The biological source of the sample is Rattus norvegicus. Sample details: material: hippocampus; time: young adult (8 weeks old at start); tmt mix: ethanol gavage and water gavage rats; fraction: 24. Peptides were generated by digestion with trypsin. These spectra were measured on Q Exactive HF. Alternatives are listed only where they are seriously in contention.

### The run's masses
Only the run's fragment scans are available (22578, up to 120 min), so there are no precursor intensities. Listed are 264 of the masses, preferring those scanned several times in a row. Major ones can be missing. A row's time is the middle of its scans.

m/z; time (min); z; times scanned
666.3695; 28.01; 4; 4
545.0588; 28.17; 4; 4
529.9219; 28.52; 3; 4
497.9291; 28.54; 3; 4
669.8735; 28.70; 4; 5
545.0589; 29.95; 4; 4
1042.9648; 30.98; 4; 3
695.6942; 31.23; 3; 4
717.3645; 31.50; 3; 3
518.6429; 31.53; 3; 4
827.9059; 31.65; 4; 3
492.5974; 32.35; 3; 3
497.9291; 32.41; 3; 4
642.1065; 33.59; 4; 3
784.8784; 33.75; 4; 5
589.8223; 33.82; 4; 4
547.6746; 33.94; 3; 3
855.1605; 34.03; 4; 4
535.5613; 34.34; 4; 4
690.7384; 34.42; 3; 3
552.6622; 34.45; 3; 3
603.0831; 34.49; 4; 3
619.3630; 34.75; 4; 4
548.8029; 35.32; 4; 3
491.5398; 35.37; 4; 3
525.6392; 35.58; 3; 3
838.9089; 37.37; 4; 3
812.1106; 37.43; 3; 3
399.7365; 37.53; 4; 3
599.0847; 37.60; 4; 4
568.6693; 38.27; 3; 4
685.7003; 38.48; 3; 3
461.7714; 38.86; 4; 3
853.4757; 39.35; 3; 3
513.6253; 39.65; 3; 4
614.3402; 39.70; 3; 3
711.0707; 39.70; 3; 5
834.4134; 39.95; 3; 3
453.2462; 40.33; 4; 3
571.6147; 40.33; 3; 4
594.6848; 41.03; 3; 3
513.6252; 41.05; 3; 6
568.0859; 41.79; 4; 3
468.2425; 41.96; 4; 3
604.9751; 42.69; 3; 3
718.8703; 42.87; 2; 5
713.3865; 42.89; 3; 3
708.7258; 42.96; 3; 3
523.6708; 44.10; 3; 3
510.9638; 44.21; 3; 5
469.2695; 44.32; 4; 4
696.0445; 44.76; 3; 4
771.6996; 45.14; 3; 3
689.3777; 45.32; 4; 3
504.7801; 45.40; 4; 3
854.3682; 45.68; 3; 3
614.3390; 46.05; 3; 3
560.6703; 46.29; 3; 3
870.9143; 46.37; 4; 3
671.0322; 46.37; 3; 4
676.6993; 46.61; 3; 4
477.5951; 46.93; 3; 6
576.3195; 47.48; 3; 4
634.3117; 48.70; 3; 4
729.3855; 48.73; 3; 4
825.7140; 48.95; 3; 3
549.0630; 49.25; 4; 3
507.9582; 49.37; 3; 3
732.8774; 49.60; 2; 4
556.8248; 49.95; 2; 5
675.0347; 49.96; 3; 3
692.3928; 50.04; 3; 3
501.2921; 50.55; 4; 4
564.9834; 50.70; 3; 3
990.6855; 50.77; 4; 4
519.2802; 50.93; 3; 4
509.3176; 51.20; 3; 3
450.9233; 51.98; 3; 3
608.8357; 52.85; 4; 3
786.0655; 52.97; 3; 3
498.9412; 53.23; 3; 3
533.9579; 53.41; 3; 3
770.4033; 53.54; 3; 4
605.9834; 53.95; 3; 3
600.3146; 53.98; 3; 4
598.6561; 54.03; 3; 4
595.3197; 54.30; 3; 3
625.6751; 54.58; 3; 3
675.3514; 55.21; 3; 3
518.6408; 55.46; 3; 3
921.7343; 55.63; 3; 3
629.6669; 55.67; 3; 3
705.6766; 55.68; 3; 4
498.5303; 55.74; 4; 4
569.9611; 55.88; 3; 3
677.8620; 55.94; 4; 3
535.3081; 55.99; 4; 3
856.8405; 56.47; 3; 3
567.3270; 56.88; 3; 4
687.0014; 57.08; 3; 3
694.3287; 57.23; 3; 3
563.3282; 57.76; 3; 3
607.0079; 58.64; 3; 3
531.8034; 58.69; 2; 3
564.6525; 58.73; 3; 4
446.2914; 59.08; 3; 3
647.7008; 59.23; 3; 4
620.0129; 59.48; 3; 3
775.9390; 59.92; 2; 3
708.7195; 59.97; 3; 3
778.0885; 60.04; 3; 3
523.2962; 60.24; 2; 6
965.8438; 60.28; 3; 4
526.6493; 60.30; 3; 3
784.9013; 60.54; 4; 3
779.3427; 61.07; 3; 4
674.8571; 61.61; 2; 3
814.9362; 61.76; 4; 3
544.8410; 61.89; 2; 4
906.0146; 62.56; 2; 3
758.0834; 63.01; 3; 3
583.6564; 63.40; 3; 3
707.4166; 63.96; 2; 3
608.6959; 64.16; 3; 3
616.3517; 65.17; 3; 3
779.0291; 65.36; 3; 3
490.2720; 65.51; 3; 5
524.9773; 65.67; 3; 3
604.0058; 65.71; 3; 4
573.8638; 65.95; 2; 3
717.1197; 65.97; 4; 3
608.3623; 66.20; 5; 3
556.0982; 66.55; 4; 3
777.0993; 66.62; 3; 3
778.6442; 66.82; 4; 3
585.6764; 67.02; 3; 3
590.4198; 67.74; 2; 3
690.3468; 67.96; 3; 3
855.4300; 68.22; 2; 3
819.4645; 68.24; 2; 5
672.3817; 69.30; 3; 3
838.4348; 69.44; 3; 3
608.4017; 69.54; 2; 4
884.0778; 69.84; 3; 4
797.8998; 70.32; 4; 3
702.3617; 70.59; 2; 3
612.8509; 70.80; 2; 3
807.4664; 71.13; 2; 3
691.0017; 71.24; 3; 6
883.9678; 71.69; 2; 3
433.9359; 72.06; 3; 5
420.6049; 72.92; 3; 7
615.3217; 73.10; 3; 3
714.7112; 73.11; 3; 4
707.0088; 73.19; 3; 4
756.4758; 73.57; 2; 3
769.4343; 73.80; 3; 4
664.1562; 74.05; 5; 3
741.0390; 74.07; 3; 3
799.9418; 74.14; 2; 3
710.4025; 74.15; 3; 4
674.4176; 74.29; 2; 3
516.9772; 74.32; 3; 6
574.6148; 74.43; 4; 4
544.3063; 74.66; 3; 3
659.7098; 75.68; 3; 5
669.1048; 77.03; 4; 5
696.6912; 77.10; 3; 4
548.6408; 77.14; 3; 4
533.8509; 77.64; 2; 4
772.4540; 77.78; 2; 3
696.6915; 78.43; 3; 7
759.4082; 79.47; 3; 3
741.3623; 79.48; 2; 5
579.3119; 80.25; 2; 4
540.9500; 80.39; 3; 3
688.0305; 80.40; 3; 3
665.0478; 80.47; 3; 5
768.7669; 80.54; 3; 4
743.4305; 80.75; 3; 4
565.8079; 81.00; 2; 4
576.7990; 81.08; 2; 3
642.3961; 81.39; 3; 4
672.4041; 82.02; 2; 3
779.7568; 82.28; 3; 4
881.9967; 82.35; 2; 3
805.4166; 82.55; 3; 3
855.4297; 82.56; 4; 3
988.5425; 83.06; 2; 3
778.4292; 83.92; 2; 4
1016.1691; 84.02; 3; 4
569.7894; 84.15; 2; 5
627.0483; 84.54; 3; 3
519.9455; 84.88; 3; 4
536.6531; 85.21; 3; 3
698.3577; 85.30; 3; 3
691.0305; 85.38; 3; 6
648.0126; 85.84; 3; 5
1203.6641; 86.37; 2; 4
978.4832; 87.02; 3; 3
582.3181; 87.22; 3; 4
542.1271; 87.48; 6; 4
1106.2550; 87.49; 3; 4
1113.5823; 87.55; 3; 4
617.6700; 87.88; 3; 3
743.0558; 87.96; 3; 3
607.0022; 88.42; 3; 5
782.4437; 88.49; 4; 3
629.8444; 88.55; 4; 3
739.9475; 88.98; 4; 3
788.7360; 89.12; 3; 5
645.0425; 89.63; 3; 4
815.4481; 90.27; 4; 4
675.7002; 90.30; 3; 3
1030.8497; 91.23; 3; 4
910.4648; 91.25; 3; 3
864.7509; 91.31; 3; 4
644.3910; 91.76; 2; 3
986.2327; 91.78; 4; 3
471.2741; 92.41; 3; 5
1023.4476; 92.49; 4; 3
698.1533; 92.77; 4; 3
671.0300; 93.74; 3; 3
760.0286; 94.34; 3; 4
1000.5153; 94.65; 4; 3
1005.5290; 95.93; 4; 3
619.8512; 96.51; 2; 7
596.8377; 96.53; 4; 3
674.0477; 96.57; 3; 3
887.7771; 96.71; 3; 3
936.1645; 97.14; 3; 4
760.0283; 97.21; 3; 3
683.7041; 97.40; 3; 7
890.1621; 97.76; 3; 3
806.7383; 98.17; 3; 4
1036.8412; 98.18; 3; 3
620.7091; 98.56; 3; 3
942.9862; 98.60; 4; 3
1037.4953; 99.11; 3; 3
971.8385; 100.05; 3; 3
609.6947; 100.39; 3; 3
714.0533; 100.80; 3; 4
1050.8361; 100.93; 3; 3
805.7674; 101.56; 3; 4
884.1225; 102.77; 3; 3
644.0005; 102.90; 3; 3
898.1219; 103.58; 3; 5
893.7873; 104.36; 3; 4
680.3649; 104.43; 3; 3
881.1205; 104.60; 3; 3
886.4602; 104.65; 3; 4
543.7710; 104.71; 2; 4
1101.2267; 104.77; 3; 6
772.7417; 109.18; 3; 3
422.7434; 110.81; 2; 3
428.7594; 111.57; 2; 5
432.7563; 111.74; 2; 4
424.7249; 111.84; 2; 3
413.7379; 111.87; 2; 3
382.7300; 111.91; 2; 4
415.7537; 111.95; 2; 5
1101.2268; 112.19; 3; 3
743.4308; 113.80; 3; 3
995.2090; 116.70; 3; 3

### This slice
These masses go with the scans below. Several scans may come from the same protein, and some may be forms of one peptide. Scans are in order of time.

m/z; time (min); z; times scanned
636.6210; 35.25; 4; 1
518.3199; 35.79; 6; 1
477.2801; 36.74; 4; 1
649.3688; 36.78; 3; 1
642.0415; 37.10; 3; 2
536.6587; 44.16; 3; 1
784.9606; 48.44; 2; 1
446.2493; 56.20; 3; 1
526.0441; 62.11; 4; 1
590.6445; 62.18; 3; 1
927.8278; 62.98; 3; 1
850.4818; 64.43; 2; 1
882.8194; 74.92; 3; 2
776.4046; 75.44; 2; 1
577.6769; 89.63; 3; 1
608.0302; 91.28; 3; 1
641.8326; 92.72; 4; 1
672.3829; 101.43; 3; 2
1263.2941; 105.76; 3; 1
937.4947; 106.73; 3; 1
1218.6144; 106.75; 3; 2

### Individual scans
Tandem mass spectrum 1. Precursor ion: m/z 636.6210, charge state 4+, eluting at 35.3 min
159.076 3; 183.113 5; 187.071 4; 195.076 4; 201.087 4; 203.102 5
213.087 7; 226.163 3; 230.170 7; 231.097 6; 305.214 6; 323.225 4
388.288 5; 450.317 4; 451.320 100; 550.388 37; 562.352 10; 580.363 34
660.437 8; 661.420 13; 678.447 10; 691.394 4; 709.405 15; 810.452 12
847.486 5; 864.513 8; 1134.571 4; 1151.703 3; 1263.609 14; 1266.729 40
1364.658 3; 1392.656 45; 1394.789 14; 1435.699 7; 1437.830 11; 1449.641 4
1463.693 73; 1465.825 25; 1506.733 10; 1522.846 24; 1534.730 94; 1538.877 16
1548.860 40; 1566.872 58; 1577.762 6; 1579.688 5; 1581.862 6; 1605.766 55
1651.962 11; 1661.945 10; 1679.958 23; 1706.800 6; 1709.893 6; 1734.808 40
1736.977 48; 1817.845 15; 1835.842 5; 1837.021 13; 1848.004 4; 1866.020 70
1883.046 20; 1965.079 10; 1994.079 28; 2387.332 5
Fragment annotation: {"int. GE-CO": 159.076, "int. GE": 187.071, "y1 2+": 226.163, "tag ion": 305.214, "y1": 451.320, "y2": 550.388, "int. K(tmtpro)E": 562.352, "y3-H2O": 660.437, "y3-NH3": 661.420, "y3": 678.447, "int. K(tmtpro)EE": 691.394, "y5-NH3": 847.486, "y5": 864.513, "b4": 1151.703, "b5": 1266.729, "b6": 1394.789, "a7": 1437.830, "b7": 1465.825, "a8": 1538.877, "b8-H2O": 1548.860, "b8": 1566.872, "a9": 1651.962, "b9-H2O": 1661.945, "b9": 1679.958, "b10": 1736.977, "b11-H2O": 1848.004, "b11": 1866.020, "b12": 1994.079}
Peptide: (tmtpro)-RK(tmtpro)EEDQATLGEQVK(tmtpro)
ID confidence: very high, 99%

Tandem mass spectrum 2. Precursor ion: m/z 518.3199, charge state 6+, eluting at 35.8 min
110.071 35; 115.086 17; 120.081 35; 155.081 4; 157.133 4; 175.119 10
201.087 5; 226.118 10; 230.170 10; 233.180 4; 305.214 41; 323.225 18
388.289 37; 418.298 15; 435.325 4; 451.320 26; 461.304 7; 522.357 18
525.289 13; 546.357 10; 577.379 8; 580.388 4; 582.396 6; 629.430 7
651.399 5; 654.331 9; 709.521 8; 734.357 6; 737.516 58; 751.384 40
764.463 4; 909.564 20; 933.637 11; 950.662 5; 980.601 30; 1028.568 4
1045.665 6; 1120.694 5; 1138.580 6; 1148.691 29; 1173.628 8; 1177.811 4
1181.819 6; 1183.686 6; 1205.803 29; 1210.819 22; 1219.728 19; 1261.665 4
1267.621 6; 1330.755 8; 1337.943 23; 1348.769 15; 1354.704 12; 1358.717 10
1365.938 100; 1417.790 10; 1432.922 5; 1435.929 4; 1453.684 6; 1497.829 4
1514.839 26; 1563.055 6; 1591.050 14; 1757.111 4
Fragment annotation: {"imm. H": 110.071, "imm. F": 120.081, "y1": 175.119, "int. PQ": 226.118, "tag ion": 305.214, "y4": 525.289, "int. PVK(tmtpro)": 629.430, "y5": 654.331, "a1": 709.521, "y6-NH3": 734.357, "b1": 737.516, "y6": 751.384, "int. PSFK(tmtpro)": 764.463, "b3": 933.637, "y7": 1183.686, "y8": 1330.755, "a4": 1337.943, "b4": 1365.938, "y9": 1417.790, "y10": 1514.839, "a6": 1563.055, "b6": 1591.050, "b8-H2O": 1757.111}
Peptide: (tmtpro)-K(tmtpro)PVK(tmtpro)PQPSFK(tmtpro)PENHVR
ID confidence: very high, 99%

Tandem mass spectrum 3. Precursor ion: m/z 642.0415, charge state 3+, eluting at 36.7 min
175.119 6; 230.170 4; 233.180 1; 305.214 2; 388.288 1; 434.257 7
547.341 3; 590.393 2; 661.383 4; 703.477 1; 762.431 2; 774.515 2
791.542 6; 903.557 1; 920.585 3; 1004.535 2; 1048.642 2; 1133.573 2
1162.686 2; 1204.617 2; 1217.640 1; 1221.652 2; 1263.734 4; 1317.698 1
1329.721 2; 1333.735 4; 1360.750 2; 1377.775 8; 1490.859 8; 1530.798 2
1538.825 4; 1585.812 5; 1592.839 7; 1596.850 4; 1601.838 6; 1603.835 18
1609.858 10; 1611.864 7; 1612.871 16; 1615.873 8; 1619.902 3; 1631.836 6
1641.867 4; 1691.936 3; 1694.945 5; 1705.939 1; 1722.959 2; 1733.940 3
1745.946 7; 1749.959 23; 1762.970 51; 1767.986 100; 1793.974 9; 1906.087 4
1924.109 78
Fragment annotation: {"y1": 175.119, "tag ion": 305.214, "b1": 434.257, "b2": 547.341, "y2-NH3": 590.393, "b3": 661.383, "y3-NH3": 703.477, "b4": 762.431, "y4-NH3": 774.515, "y4": 791.542, "y5-NH3": 903.557, "y5": 920.585, "b6": 1004.535, "y6": 1048.642, "b7": 1133.573, "y7": 1162.686, "b8": 1204.617, "y8": 1263.734, "b9": 1317.698, "y9-NH3": 1360.750, "y9": 1377.775, "y10": 1490.859, "precursor": 1924.109}
Peptide: (tmtpro)-EINTNQEALK(tmtpro)R
ID confidence: high, 90%

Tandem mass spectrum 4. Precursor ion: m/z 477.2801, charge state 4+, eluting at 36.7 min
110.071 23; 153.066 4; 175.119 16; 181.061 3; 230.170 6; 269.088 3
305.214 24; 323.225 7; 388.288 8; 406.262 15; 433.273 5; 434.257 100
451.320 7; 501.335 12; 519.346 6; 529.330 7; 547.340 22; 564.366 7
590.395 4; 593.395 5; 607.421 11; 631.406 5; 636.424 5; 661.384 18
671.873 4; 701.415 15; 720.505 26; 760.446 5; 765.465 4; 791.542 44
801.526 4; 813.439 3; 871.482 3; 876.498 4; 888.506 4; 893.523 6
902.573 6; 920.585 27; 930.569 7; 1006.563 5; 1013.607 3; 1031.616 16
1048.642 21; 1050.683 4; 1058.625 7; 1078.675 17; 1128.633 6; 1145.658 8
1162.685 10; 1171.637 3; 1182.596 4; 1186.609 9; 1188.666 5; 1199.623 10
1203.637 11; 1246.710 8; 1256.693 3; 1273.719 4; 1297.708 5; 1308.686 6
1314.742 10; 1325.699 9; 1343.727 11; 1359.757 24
Compared with scan 3, the neutral mass is about 18.01 Da lighter. The peaks in common include scan 3's b1, b2, b3, y1, y4, y5, y6 and y7. Shifted by that mass: that scan's b8 to 1186.609, y9 to 1359.757.
Fragment annotation: {"y1": 175.119, "tag ion": 305.214, "a1": 406.262, "b1": 434.257, "a2": 519.346, "b2-H2O": 529.330, "b2": 547.340, "y2-NH3": 590.395, "y2": 607.421, "b3": 661.384, "y9-NH3 2+": 671.873, "y3": 720.505, "y4": 791.542, "y5-H2O": 902.573, "y5": 920.585, "y6-NH3": 1031.616, "y6": 1048.642, "y7-NH3": 1145.658, "y7": 1162.685, "b8": 1186.609, "y9": 1359.757}
Peptide: (tmtpro)-EINT(-h2o)NQEALK(tmtpro)R
ID confidence: high, 90%

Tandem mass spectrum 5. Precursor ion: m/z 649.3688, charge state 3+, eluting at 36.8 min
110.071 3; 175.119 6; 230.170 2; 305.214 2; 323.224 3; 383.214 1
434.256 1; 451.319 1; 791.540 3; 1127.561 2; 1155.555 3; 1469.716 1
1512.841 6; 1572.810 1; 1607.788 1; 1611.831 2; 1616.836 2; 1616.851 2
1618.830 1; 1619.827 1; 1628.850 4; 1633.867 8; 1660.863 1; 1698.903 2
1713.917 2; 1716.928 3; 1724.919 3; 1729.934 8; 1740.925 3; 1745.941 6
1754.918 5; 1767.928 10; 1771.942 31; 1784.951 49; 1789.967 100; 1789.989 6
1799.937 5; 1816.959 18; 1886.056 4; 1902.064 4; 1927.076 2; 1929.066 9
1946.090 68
Fragment annotation: no assignments
Peptide: no peptide assigned

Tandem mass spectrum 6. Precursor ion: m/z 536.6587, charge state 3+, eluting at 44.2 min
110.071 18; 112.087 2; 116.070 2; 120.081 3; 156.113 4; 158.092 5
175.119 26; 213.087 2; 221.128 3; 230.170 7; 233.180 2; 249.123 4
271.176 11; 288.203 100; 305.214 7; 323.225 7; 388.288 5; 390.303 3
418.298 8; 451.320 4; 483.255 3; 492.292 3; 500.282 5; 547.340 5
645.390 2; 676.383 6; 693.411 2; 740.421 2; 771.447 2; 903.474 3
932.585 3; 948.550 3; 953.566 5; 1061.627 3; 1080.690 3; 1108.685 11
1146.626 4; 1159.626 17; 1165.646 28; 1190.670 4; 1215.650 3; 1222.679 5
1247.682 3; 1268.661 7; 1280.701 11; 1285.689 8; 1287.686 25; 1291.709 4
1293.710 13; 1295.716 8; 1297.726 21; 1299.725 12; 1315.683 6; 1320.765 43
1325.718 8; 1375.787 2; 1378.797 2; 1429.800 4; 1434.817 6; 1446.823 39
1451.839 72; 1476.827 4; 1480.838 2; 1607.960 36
Fragment annotation: {"imm. R-NH3": 112.087, "y1-NH3": 158.092, "y1": 175.119, "y2-NH3": 271.176, "y2": 288.203, "tag ion": 305.214, "a1": 390.303, "b1": 418.298, "y4-NH3": 483.255, "y4": 500.282, "b2": 547.340, "int. K(tmtpro)PD": 645.390, "b3": 676.383, "y5": 932.585, "y6": 1061.627, "a4": 1080.690, "b4": 1108.685, "y7": 1190.670, "b6": 1320.765, "precursor": 1607.960}
Peptide: (tmtpro)-LEEK(tmtpro)PDLR
ID confidence: very high, 99%

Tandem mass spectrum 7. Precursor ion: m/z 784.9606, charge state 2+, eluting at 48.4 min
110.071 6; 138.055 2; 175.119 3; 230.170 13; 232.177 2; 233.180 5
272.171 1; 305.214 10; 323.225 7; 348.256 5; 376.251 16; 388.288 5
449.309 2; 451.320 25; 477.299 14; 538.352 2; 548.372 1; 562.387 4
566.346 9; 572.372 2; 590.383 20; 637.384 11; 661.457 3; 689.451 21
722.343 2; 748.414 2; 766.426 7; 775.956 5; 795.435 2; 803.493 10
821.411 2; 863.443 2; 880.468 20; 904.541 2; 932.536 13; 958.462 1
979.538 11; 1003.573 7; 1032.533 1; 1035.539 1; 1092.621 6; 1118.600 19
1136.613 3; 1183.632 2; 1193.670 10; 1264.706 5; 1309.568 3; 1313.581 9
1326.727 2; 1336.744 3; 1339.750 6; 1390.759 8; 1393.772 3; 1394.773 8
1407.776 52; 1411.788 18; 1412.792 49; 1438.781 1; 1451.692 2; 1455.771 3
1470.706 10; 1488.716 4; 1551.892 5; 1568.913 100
Fragment annotation: {"tag ion": 305.214, "a1": 348.256, "b1": 376.251, "a2": 449.309, "y1": 451.320, "b2": 477.299, "a3": 562.387, "y2": 566.346, "b3-H2O": 572.372, "b3": 590.383, "y3": 637.384, "a4": 661.457, "b4": 689.451, "y4-H2O": 748.414, "y4": 766.426, "precursor-H2O 2+": 775.956, "b5": 803.493, "y5-NH3": 863.443, "y5": 880.468, "a6": 904.541, "b6": 932.536, "y6": 979.538, "b7": 1003.573, "y7": 1092.621, "b8": 1118.600, "y8": 1193.670, "precursor": 1568.913}
Peptide: (tmtpro)-ATLVNEADK(tmtpro)
ID confidence: very high, 99%

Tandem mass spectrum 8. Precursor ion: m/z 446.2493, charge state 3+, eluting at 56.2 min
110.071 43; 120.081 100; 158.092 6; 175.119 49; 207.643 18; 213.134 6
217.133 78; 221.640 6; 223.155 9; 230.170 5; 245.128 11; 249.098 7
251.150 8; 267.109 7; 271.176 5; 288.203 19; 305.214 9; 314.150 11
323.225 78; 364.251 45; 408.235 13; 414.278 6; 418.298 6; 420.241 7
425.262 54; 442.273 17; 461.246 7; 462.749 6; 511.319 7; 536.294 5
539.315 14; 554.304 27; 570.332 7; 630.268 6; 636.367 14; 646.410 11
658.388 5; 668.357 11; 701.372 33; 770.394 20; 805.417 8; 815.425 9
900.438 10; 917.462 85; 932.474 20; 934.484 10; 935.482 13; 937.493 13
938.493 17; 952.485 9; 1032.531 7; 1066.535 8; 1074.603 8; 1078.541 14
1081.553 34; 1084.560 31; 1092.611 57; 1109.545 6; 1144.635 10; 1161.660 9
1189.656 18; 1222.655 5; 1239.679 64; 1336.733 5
Fragment annotation: {"imm. H": 110.071, "imm. F": 120.081, "y1-NH3": 158.092, "y1": 175.119, "y3 2+": 213.134, "y2-NH3": 271.176, "y2": 288.203, "tag ion": 305.214, "y3-NH3": 408.235, "y3": 425.262, "y4-H2O": 536.294, "y4": 554.304, "b3": 636.367, "y5": 701.372, "y6-H2O": 770.394, "y7-H2O": 917.462, "y7": 935.482, "precursor": 1336.733}
Peptide: (tmtpro)-PFSFEHIR
ID confidence: very high, 99%

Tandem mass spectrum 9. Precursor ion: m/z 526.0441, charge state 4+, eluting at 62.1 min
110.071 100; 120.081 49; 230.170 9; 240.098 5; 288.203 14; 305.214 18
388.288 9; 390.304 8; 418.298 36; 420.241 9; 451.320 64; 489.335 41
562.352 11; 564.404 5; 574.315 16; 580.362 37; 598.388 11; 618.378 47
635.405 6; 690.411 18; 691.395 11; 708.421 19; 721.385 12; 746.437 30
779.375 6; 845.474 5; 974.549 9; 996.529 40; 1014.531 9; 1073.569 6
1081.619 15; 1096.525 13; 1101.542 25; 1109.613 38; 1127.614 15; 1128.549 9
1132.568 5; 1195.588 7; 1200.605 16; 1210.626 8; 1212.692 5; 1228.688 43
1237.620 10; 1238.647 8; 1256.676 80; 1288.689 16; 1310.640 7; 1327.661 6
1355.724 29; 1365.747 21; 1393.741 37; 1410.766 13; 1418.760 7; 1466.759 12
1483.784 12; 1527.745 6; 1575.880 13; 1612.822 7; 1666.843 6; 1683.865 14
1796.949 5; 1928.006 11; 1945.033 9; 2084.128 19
Fragment annotation: no assignments
Peptide: unassigned

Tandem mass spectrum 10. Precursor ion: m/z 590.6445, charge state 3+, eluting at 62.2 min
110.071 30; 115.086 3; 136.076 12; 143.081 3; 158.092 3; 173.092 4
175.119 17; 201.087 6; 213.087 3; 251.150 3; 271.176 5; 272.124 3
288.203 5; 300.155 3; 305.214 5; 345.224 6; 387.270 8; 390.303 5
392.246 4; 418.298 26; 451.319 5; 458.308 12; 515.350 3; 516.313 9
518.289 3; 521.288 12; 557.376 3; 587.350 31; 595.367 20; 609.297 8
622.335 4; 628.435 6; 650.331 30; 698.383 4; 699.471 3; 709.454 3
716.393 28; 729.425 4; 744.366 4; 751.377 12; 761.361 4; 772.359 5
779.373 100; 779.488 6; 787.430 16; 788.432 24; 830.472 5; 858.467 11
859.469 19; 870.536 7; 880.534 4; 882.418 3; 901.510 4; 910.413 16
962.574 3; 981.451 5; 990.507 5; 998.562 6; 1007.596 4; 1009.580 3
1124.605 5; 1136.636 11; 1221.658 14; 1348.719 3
Fragment annotation: {"imm. Y": 136.076, "y1-NH3": 158.092, "y1": 175.119, "tag ion": 305.214, "y5": 557.376, "b3": 609.297, "y7": 729.425, "a4": 744.366, "b4": 772.359, "y8": 830.472, "y9": 901.510, "y10": 998.562}
Peptide: (tmtpro)-GSC(cam)YPATGDLLVGR
ID confidence: high, 90%
Likely interfering peptide: (tmtpro)-SEEEMAAEAEVLR, charge 3, m/z 589.96; its peaks: y2 288.203, y3 387.270, y4 516.313, b2 521.288, y5 587.350, b3 650.331, y6 716.393, b4 779.373, y7 787.430, y8 858.467, b5 910.413, b6 981.451

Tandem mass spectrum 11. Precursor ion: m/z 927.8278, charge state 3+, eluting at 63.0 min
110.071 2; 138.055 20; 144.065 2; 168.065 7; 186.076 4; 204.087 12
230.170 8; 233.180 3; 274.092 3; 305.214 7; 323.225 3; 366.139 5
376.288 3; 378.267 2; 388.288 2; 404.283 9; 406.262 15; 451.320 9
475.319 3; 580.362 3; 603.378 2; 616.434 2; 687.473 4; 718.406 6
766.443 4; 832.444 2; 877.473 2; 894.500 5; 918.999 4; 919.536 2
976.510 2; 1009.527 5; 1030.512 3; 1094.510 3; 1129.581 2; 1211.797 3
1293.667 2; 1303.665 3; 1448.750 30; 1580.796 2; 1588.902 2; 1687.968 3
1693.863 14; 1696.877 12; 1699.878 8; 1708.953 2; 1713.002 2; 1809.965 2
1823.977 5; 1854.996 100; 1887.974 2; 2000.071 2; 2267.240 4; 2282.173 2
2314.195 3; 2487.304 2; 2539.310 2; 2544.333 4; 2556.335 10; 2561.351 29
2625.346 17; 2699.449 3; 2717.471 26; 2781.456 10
Fragment annotation: {"tag ion": 305.214, "a1": 376.288, "b1": 404.283, "y1": 451.320, "b2": 475.319, "y2": 580.362, "b3": 603.378, "b4": 718.406, "y3": 766.443, "b5": 832.444, "y4-NH3": 877.473, "y4": 894.500, "y5": 1009.527, "b7-CH4SO": 1030.512, "b7": 1094.510, "b8-CH4SO": 1129.581, "y7": 1588.902, "y8": 1687.968, "b10-CH4SO": 1708.953, "b11-CH4SO": 1823.977, "b11": 1887.974, "y11-CH4SO": 2000.071, "y14-CH4SO": 2314.195, "precursor": 2781.456}
Peptide: (tmtpro)-VAQDNM(ox)DVFK(tmtpro)DQWEK(tmtpro)
ID confidence: high, 90%

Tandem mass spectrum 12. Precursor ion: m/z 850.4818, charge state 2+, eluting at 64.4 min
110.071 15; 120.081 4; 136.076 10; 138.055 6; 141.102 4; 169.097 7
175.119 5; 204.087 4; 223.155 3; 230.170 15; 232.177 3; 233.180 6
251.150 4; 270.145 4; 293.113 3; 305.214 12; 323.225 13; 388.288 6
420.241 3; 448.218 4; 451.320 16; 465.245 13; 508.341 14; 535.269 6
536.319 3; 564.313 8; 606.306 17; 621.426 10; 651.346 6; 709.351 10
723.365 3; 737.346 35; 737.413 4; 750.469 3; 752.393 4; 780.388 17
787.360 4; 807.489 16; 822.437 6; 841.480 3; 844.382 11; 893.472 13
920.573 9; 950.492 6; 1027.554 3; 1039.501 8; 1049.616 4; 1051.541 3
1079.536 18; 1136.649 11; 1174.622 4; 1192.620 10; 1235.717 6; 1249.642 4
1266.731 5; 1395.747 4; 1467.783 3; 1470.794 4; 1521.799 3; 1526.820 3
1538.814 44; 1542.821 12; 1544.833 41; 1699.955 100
Fragment annotation: {"tag ion": 305.214, "y1": 451.320, "b1": 465.245, "y2": 508.341, "a2": 536.319, "b2": 564.313, "y3": 621.426, "b3": 651.346, "y4": 750.469, "a4": 752.393, "b4": 780.388, "y5": 807.489, "precursor-H2O 2+": 841.480, "b5": 893.472, "y6": 920.573, "b6": 950.492, "y7": 1049.616, "a7": 1051.541, "b7": 1079.536, "y8": 1136.649, "b8": 1192.620, "y9": 1235.717, "b9": 1249.642, "precursor": 1699.955}
Peptide: (tmtpro)-C(cam)VSELGELGK(tmtpro)
ID confidence: very high, 99%

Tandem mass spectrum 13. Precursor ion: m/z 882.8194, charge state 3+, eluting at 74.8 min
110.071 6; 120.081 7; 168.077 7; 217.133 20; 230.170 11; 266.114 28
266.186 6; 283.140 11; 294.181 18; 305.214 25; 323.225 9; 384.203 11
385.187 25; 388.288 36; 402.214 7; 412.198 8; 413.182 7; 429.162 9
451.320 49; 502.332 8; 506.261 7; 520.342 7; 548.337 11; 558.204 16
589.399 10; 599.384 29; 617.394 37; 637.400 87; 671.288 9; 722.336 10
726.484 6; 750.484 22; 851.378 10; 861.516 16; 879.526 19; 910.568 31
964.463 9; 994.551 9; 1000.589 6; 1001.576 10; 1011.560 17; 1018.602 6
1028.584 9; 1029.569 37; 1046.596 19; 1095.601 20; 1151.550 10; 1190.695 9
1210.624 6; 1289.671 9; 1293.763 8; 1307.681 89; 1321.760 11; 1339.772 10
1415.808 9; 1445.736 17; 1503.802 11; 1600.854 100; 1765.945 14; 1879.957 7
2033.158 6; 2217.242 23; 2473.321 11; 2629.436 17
Fragment annotation: {"imm. F": 120.081, "b2-H2O": 168.077, "b3-NH3": 266.114, "b3": 283.140, "int. PPV": 294.181, "tag ion": 305.214, "b4-H2O": 412.198, "b4-NH3": 413.182, "int. PDTD": 429.162, "y1": 451.320, "int. SK(tmtpro)-H2O": 502.332, "int. PPVPD": 506.261, "int. SK(tmtpro)": 520.342, "int. PDTDE": 558.204, "int. PSK(tmtpro)-H2O": 599.384, "int. PSK(tmtpro)": 617.394, "y2": 637.400, "int. PDTDEI": 671.288, "int. K(tmtpro)PPV": 726.484, "y3": 750.484, "y4-H2O": 861.516, "y4": 879.526, "int. PSK(tmtpro)PPV": 910.568, "y5": 994.551, "a7": 1018.602, "b7-H2O": 1028.584, "b7-NH3": 1029.569, "b7": 1046.596, "y6": 1095.601, "y7": 1210.624, "y8-H2O": 1289.671, "y8": 1307.681, "b10-H2O": 1321.760, "b10": 1339.772, "y10": 1503.802, "y11": 1600.854, "b15-NH3": 1879.957, "y12": 2033.158, "y14": 2217.242}
Peptide: QGPFPSK(tmtpro)PPVPDTDEIWK(tmtpro)
ID confidence: very high, 99%

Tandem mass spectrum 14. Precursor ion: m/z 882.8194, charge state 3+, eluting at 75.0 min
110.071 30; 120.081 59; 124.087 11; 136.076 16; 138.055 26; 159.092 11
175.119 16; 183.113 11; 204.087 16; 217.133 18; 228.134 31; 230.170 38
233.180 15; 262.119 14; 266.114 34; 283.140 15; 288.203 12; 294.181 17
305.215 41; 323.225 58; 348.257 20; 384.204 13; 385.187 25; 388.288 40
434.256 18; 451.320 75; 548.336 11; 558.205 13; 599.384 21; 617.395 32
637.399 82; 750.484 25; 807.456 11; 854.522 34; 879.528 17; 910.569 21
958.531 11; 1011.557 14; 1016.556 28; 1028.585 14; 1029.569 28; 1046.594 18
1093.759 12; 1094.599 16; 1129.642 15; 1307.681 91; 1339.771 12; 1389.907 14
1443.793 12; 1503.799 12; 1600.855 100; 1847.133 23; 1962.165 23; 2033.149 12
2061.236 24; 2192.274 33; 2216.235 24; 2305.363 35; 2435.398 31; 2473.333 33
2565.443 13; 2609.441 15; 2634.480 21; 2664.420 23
Same precursor as scan 13 and at about the same time. Shared peaks include scan 13's y1, y2, y3, y4, y8, y10, y11 and y12.
Fragment annotation: {"imm. F": 120.081, "imm. W": 159.092, "b3-NH3": 266.114, "b3": 283.140, "int. PPV": 294.181, "tag ion": 305.215, "y1": 451.320, "int. PDTDE": 558.205, "int. PSK(tmtpro)-H2O": 599.384, "int. PSK(tmtpro)": 617.395, "y2": 637.399, "y3": 750.484, "y4": 879.528, "int. PSK(tmtpro)PPV": 910.569, "b7-H2O": 1028.585, "b7-NH3": 1029.569, "b7": 1046.594, "y8": 1307.681, "b10": 1339.771, "y10": 1503.799, "y11": 1600.855, "y12": 2033.149}
Peptide: QGPFPSK(tmtpro)PPVPDTDEIWK(tmtpro)
ID confidence: very high, 99%

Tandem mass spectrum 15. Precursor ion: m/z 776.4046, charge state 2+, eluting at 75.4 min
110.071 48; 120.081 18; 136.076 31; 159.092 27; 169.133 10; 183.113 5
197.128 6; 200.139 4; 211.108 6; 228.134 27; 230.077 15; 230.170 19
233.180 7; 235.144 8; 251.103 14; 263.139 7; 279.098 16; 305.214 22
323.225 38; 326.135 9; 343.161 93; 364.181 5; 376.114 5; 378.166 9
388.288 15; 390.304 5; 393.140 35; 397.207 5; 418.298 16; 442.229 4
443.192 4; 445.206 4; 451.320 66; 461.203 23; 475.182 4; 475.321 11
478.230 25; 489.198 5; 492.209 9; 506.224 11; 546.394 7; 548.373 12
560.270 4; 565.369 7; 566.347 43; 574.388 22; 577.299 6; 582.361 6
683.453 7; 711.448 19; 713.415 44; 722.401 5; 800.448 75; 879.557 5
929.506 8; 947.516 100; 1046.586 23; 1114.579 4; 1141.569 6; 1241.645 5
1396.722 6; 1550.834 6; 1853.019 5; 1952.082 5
Fragment annotation: {"imm. F": 120.081, "imm. Y": 136.076, "a2": 200.139, "b2-NH3": 211.108, "b2": 228.134, "int. ND": 230.077, "int. YV-CO": 235.144, "int. DY-CO": 251.103, "int. YV": 263.139, "int. DY": 279.098, "tag ion": 305.214, "b3-NH3": 326.135, "b3": 343.161, "int. DYV": 378.166, "int. NDY": 393.140, "y1": 451.320, "a4": 478.230, "b4-NH3": 489.198, "int. NDYV": 492.209, "b4": 506.224, "y2": 566.347, "y3": 713.415, "y4": 800.448, "y5-H2O": 929.506, "y5": 947.516, "y6": 1046.586}
Peptide: LNDYVFSFDK(tmtpro)
ID confidence: very high, 99%

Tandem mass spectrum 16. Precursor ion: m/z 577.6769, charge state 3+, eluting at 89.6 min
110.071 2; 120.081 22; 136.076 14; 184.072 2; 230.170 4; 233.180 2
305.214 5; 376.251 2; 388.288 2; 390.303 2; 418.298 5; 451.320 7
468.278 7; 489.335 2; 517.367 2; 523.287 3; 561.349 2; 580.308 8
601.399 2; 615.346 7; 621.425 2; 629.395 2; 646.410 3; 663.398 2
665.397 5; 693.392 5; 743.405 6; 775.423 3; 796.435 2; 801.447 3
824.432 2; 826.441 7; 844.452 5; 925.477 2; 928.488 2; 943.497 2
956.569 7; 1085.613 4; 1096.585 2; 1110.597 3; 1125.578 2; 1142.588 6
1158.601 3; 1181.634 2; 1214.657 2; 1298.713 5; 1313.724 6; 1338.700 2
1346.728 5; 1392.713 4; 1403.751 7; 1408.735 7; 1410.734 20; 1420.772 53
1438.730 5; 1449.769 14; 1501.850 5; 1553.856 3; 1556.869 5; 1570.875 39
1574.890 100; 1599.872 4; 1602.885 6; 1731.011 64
Fragment annotation: {"tag ion": 305.214, "a1": 390.303, "b1": 418.298, "y1": 451.320, "b2": 517.367, "y3": 621.425, "b3": 646.410, "y6": 956.569, "y7": 1085.613, "b7": 1110.597, "b8": 1181.634, "y8": 1214.657, "y9": 1313.724, "precursor": 1731.011}
Peptide: (tmtpro)-IVEEALEAVK(tmtpro) with a sodium ion in place of a proton (+21.982 Da) (unlocalised)
ID confidence: low, 40%
Other candidates: anything else (low, 60%)

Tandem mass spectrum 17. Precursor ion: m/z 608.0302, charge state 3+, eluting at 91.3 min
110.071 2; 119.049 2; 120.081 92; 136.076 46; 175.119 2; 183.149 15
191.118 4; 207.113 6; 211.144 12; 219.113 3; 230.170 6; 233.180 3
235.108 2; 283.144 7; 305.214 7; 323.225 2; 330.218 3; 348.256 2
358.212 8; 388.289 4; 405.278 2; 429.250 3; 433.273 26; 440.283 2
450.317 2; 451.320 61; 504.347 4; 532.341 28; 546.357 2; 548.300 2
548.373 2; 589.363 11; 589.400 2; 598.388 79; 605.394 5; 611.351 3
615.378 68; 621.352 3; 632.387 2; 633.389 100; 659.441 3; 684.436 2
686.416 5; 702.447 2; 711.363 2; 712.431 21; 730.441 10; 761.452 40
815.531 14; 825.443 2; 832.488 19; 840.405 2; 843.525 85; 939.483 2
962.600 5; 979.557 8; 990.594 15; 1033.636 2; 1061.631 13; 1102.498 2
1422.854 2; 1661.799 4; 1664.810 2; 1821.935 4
Fragment annotation: {"imm. F": 120.081, "imm. Y": 136.076, "int. PL-CO": 183.149, "int. FA-CO": 191.118, "int. AY-CO": 207.113, "int. PL": 211.144, "int. FA": 219.113, "int. AY": 235.108, "tag ion": 305.214, "int. PLF": 358.212, "a1": 405.278, "int. PLFA": 429.250, "b1": 433.273, "y1": 451.320, "a2": 504.347, "b2": 532.341, "y2": 598.388, "a3": 605.394, "b3-H2O": 615.378, "b3": 633.389, "a4": 702.447, "b4-H2O": 712.431, "b4": 730.441, "y3": 761.452, "a5": 815.531, "y4": 832.488, "b5": 843.525, "a6": 962.600, "y5": 979.557, "b6": 990.594, "a7": 1033.636, "b7": 1061.631}
Peptide: (tmtpro)-QVTPLFAYFK(tmtpro)
ID confidence: very high, 99%

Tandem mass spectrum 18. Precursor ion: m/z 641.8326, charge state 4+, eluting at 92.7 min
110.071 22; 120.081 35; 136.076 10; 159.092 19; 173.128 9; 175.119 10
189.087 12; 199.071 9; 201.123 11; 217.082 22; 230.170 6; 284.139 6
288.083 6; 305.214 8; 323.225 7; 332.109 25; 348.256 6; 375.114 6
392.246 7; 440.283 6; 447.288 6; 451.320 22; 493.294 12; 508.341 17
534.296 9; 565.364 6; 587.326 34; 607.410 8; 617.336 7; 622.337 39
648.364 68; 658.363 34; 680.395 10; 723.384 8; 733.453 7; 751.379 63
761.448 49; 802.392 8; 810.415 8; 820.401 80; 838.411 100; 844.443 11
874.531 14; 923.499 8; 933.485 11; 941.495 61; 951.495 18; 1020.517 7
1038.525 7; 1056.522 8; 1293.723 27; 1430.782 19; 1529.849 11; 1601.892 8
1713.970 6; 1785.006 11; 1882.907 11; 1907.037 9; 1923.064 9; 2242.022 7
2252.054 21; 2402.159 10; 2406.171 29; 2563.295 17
Fragment annotation: {"imm. F": 120.081, "imm. W": 159.092, "y1": 175.119, "int. N(deam)GD": 288.083, "tag ion": 305.214, "a1": 348.256, "int. SN(deam)GD": 375.114, "b2": 447.288, "y6": 587.326, "b4": 648.364, "y7": 658.363, "a5": 733.453, "b5": 761.448, "y8": 844.443, "b6": 874.531, "y9": 941.495, "y10": 1056.522}
Peptide: (tmtpro)-AASNIIFSN(deam)GDLDPWAGGGIQR
ID confidence: high, 90%

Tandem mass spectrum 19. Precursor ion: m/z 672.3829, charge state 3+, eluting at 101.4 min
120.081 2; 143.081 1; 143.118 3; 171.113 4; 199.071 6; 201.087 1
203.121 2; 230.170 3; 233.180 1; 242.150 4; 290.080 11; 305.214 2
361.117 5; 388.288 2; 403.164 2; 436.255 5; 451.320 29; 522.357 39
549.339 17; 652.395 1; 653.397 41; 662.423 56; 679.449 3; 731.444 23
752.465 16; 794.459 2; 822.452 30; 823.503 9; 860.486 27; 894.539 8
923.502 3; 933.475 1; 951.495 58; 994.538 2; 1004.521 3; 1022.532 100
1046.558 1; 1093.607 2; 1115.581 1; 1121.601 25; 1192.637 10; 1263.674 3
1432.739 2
Fragment annotation: {"int. AA": 143.081, "int. AV-CO": 143.118, "int. AV": 171.113, "int. EA": 201.087, "int. AVA": 242.150, "int. C(cam)E": 290.080, "tag ion": 305.214, "int. C(cam)EA": 361.117, "int. LC(cam)E": 403.164, "b1": 436.255, "y1": 451.320, "y2": 522.357, "b2": 549.339, "y3": 653.397, "b3": 662.423, "y4": 752.465, "a4": 794.459, "b4": 822.452, "y5": 823.503, "y6": 894.539, "a5": 923.502, "b5": 951.495, "a6": 994.538, "b6-H2O": 1004.521, "b6": 1022.532, "a7": 1093.607, "b7": 1121.601, "b8": 1192.637, "b9": 1263.674}
Peptide: (tmtpro)-MLLC(cam)EAVAAVMAK(tmtpro)
ID confidence: very high, 99%

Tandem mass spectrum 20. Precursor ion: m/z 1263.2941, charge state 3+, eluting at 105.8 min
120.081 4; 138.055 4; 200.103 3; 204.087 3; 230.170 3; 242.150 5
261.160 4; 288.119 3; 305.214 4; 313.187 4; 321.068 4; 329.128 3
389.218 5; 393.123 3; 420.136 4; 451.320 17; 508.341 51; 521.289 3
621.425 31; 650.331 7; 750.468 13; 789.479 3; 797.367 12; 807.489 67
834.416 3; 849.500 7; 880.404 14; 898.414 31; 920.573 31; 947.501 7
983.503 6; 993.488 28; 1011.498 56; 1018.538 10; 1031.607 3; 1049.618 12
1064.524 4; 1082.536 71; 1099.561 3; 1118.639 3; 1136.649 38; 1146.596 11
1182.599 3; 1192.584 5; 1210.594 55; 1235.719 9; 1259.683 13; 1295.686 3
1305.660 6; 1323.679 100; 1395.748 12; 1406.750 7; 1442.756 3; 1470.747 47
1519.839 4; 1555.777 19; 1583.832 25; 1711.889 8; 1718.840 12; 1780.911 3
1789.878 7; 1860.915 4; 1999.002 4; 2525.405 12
Compared with scan 12, the neutral mass is about 2087.91 Da heavier. The peaks in common include that scan's y2, y3, y4, y5, y6, y7, y8 and y9.
Fragment annotation: {"imm. F": 120.081, "int. AQ": 200.103, "int. QL": 242.150, "int. LF": 261.160, "int. SEA": 288.119, "tag ion": 305.214, "int. LAQ": 313.187, "int. C(cam)C(cam)": 321.068, "int. QLF": 389.218, "int. C(cam)C(cam)V": 420.136, "y1": 451.320, "y2": 508.341, "b2": 521.289, "y3": 621.425, "b3": 650.331, "y4": 750.468, "y5-H2O": 789.479, "b4": 797.367, "y5": 807.489, "b5-CH4SO": 834.416, "b5-H2O": 880.404, "b5": 898.414, "y6": 920.573, "b6-CH4SO": 947.501, "a6": 983.503, "b6-H2O": 993.488, "b6": 1011.498, "b7-CH4SO": 1018.538, "y7-H2O": 1031.607, "y7": 1049.618, "b7-H2O": 1064.524, "b7": 1082.536, "y8-H2O": 1118.639, "y8": 1136.649, "b8-CH4SO": 1146.596, "a8": 1182.599, "b8-H2O": 1192.584, "b8": 1210.594, "y9": 1235.719, "b9-CH4SO": 1259.683, "a9": 1295.686, "b9-H2O": 1305.660, "b9": 1323.679, "y10": 1395.748, "b10-CH4SO": 1406.750, "a10": 1442.756, "b10": 1470.747, "b11-CH4SO": 1519.839, "y11": 1555.777, "b11": 1583.832, "b12": 1711.889, "y12": 1718.840, "b13-H2O": 1780.911, "y13": 1789.878, "y14": 1860.915, "b15": 1999.002}
Peptide: (tmtpro)-SEEM(ox)TLAQLFLQSEAAYC(cam)C(cam)VSELGELGK(tmtpro)
ID confidence: very high, 99%

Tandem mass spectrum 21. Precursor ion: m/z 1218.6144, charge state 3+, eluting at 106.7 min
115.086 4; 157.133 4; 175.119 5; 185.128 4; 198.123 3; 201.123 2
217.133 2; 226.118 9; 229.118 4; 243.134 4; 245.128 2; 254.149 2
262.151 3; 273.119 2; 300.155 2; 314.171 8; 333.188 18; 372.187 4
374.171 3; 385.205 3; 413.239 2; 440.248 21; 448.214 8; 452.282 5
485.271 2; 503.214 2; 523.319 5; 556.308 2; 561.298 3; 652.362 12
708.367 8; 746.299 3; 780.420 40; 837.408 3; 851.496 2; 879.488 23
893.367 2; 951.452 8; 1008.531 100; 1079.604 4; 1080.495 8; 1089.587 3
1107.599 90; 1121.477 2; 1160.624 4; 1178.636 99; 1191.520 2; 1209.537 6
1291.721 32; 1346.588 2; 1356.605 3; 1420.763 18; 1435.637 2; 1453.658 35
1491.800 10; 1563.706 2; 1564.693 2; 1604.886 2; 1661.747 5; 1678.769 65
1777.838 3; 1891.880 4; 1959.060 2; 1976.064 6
Fragment annotation: {"int. AI-CO": 157.133, "y1": 175.119, "int. AI": 185.128, "int. PQ-CO": 198.123, "int. LS": 201.123, "int. PF-CO": 217.133, "int. PQ": 226.118, "int. VE": 229.118, "int. IE": 243.134, "int. PF": 245.128, "y2": 262.151, "int. SAN": 273.119, "int. EVA": 300.155, "int. AIE": 314.171, "y3": 333.188, "int. SANV": 372.187, "int. PFE": 374.171, "int. AIEA": 385.205, "int. EVAI": 413.239, "y4": 448.214, "b1": 452.282, "int. PFEE": 503.214, "b2": 523.319, "y5": 561.298, "b3": 652.362, "y6": 708.367, "int. PFEENE": 746.299, "b4": 780.420, "y7": 837.408, "a5": 851.496, "b5": 879.488, "y8": 951.452, "b6": 1008.531, "a7": 1079.604, "y9": 1080.495, "b7-H2O": 1089.587, "b7": 1107.599, "b8-H2O": 1160.624, "b8": 1178.636, "y10-H2O": 1191.520, "y10": 1209.537, "b9": 1291.721, "y11": 1356.605, "b10": 1420.763, "y12-H2O": 1435.637, "y12": 1453.658, "b11": 1491.800, "y13-H2O": 1563.706, "y13-NH3": 1564.693, "b12": 1604.886, "y14-NH3": 1661.747, "y14": 1678.769, "y15": 1777.838, "y16": 1891.880, "b16": 1976.064}
Peptide: (tmtpro)-FAEQVEVAIEALSANVPQPFEENEFIDASR
ID confidence: very high, 99%

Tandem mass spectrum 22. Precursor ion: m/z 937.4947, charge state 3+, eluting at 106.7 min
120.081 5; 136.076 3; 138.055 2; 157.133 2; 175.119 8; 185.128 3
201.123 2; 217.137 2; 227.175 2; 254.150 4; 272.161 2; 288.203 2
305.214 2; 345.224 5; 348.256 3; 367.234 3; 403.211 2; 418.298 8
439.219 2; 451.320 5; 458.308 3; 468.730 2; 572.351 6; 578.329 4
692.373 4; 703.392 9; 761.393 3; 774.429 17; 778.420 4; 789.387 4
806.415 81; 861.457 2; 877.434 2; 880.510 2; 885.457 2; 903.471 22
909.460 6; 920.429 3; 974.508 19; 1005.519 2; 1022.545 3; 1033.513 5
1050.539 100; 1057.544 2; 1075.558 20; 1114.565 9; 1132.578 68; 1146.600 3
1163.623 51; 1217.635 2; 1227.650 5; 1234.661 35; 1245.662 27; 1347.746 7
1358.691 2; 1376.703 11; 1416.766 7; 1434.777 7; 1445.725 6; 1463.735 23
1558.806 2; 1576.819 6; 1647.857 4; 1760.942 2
Fragment annotation: {"int. LA-CO": 157.133, "y1": 175.119, "int. LA": 185.128, "int. IS": 201.123, "int. LL": 227.175, "int. AIS-H2O": 254.150, "int. AIS": 272.161, "y2": 288.203, "tag ion": 305.214, "y3": 345.224, "b1": 418.298, "y4": 458.308, "y5": 572.351, "b2": 578.329, "b3": 692.373, "y6": 703.392, "y7": 774.429, "a4": 778.420, "b4-NH3": 789.387, "b4": 806.415, "y8-H2O": 885.457, "y8": 903.471, "b5-NH3": 920.429, "y9": 974.508, "a6": 1022.545, "b6-NH3": 1033.513, "b6": 1050.539, "y10-H2O": 1057.544, "y10": 1075.558, "y11-H2O": 1114.565, "y11": 1132.578, "b7-NH3": 1146.600, "b7": 1163.623, "b8-NH3": 1217.635, "y12-H2O": 1227.650, "b8": 1234.661, "y12": 1245.662, "b9": 1347.746, "y13-H2O": 1358.691, "y13": 1376.703, "b10-H2O": 1416.766, "b10": 1434.777, "y14-H2O": 1445.725, "y14": 1463.735, "y15-H2O": 1558.806, "y15": 1576.819, "y16": 1647.857, "y17": 1760.942}
Peptide: (tmtpro)-IC(cam)NNMLLAISMIGTAEAMNLGIR
ID confidence: very high, 99%

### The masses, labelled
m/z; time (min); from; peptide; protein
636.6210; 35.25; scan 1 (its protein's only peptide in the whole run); (tmtpro)-RK(tmtpro)EEDQATLGEQVK(tmtpro); Rsrc1 (rests on one peptide)
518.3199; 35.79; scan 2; (tmtpro)-K(tmtpro)PVK(tmtpro)PQPSFK(tmtpro)PENHVR; Prrc2c
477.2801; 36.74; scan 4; (tmtpro)-EINT(-h2o)NQEALK(tmtpro)R; Atp6v0a1
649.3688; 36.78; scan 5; not assigned; -
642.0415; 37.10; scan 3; (tmtpro)-EINTNQEALK(tmtpro)R; Atp6v0a1
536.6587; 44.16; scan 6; (tmtpro)-LEEK(tmtpro)PDLR; Snx19
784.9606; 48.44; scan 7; (tmtpro)-ATLVNEADK(tmtpro); Anpep
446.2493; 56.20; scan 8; (tmtpro)-PFSFEHIR; Atp6v0a1
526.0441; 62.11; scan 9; not assigned; -
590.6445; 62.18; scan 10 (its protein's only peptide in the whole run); (tmtpro)-GSC(cam)YPATGDLLVGR; Lamb2 (rests on one peptide)
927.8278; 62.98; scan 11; (tmtpro)-VAQDNM(ox)DVFK(tmtpro)DQWEK(tmtpro); Ctnna2
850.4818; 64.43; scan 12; (tmtpro)-C(cam)VSELGELGK(tmtpro); a variant or close relative of Atp6v0a1
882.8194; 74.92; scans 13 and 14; QGPFPSK(tmtpro)PPVPDTDEIWK(tmtpro); Prrc2c
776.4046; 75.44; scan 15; LNDYVFSFDK(tmtpro); Rars1
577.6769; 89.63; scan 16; (tmtpro)-IVEEALEAVK(tmtpro) with a sodium ion in place of a proton (+21.982 Da); the site is not settled (only a guess); Ctnna2, if the peptide is right
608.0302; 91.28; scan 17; (tmtpro)-QVTPLFAYFK(tmtpro); Anpep
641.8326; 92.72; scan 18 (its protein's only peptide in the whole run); (tmtpro)-AASNIIFSN(deam)GDLDPWAGGGIQR; Dpp7 (rests on one peptide)
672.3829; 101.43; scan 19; (tmtpro)-MLLC(cam)EAVAAVMAK(tmtpro); Rars1
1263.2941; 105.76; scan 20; (tmtpro)-SEEM(ox)TLAQLFLQSEAAYC(cam)C(cam)VSELGELGK(tmtpro); a variant or close relative of Atp6v0a1
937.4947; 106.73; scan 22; (tmtpro)-IC(cam)NNMLLAISMIGTAEAMNLGIR; Hibadh
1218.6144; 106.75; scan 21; (tmtpro)-FAEQVEVAIEALSANVPQPFEENEFIDASR; Ctnna2

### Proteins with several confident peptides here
- Scans 2, 13 and 14: 2 peptides of Proline-rich coiled-coil 2C (Prrc2c, A0ABK0LXS5). These scans cover residues 428-445 and 1284-1299 of its 2864 residues.
- Scans 3, 4, 8, 12 and 20: 4 peptides of V-type proton ATPase 116 kDa subunit a 1 (Atp6v0a1, P25286) or of its close relatives.
- Scans 7 and 17: 2 peptides of Aminopeptidase N (Anpep, P15684). These scans cover residues 724-733 and 818-826 of its 965 residues.
- Scans 11 and 21: 2 peptides of Catenin alpha-2 (Ctnna2, A0ABK0LEF9). These scans cover residues 490-504 and 598-627 of its 918 residues. Scan 16 may belong here too.
- Scans 15 and 19: 2 peptides of Arginine--tRNA ligase, cytoplasmic (Rars1, P40329). These scans cover residues 513-522 and 635-647 of its 660 residues.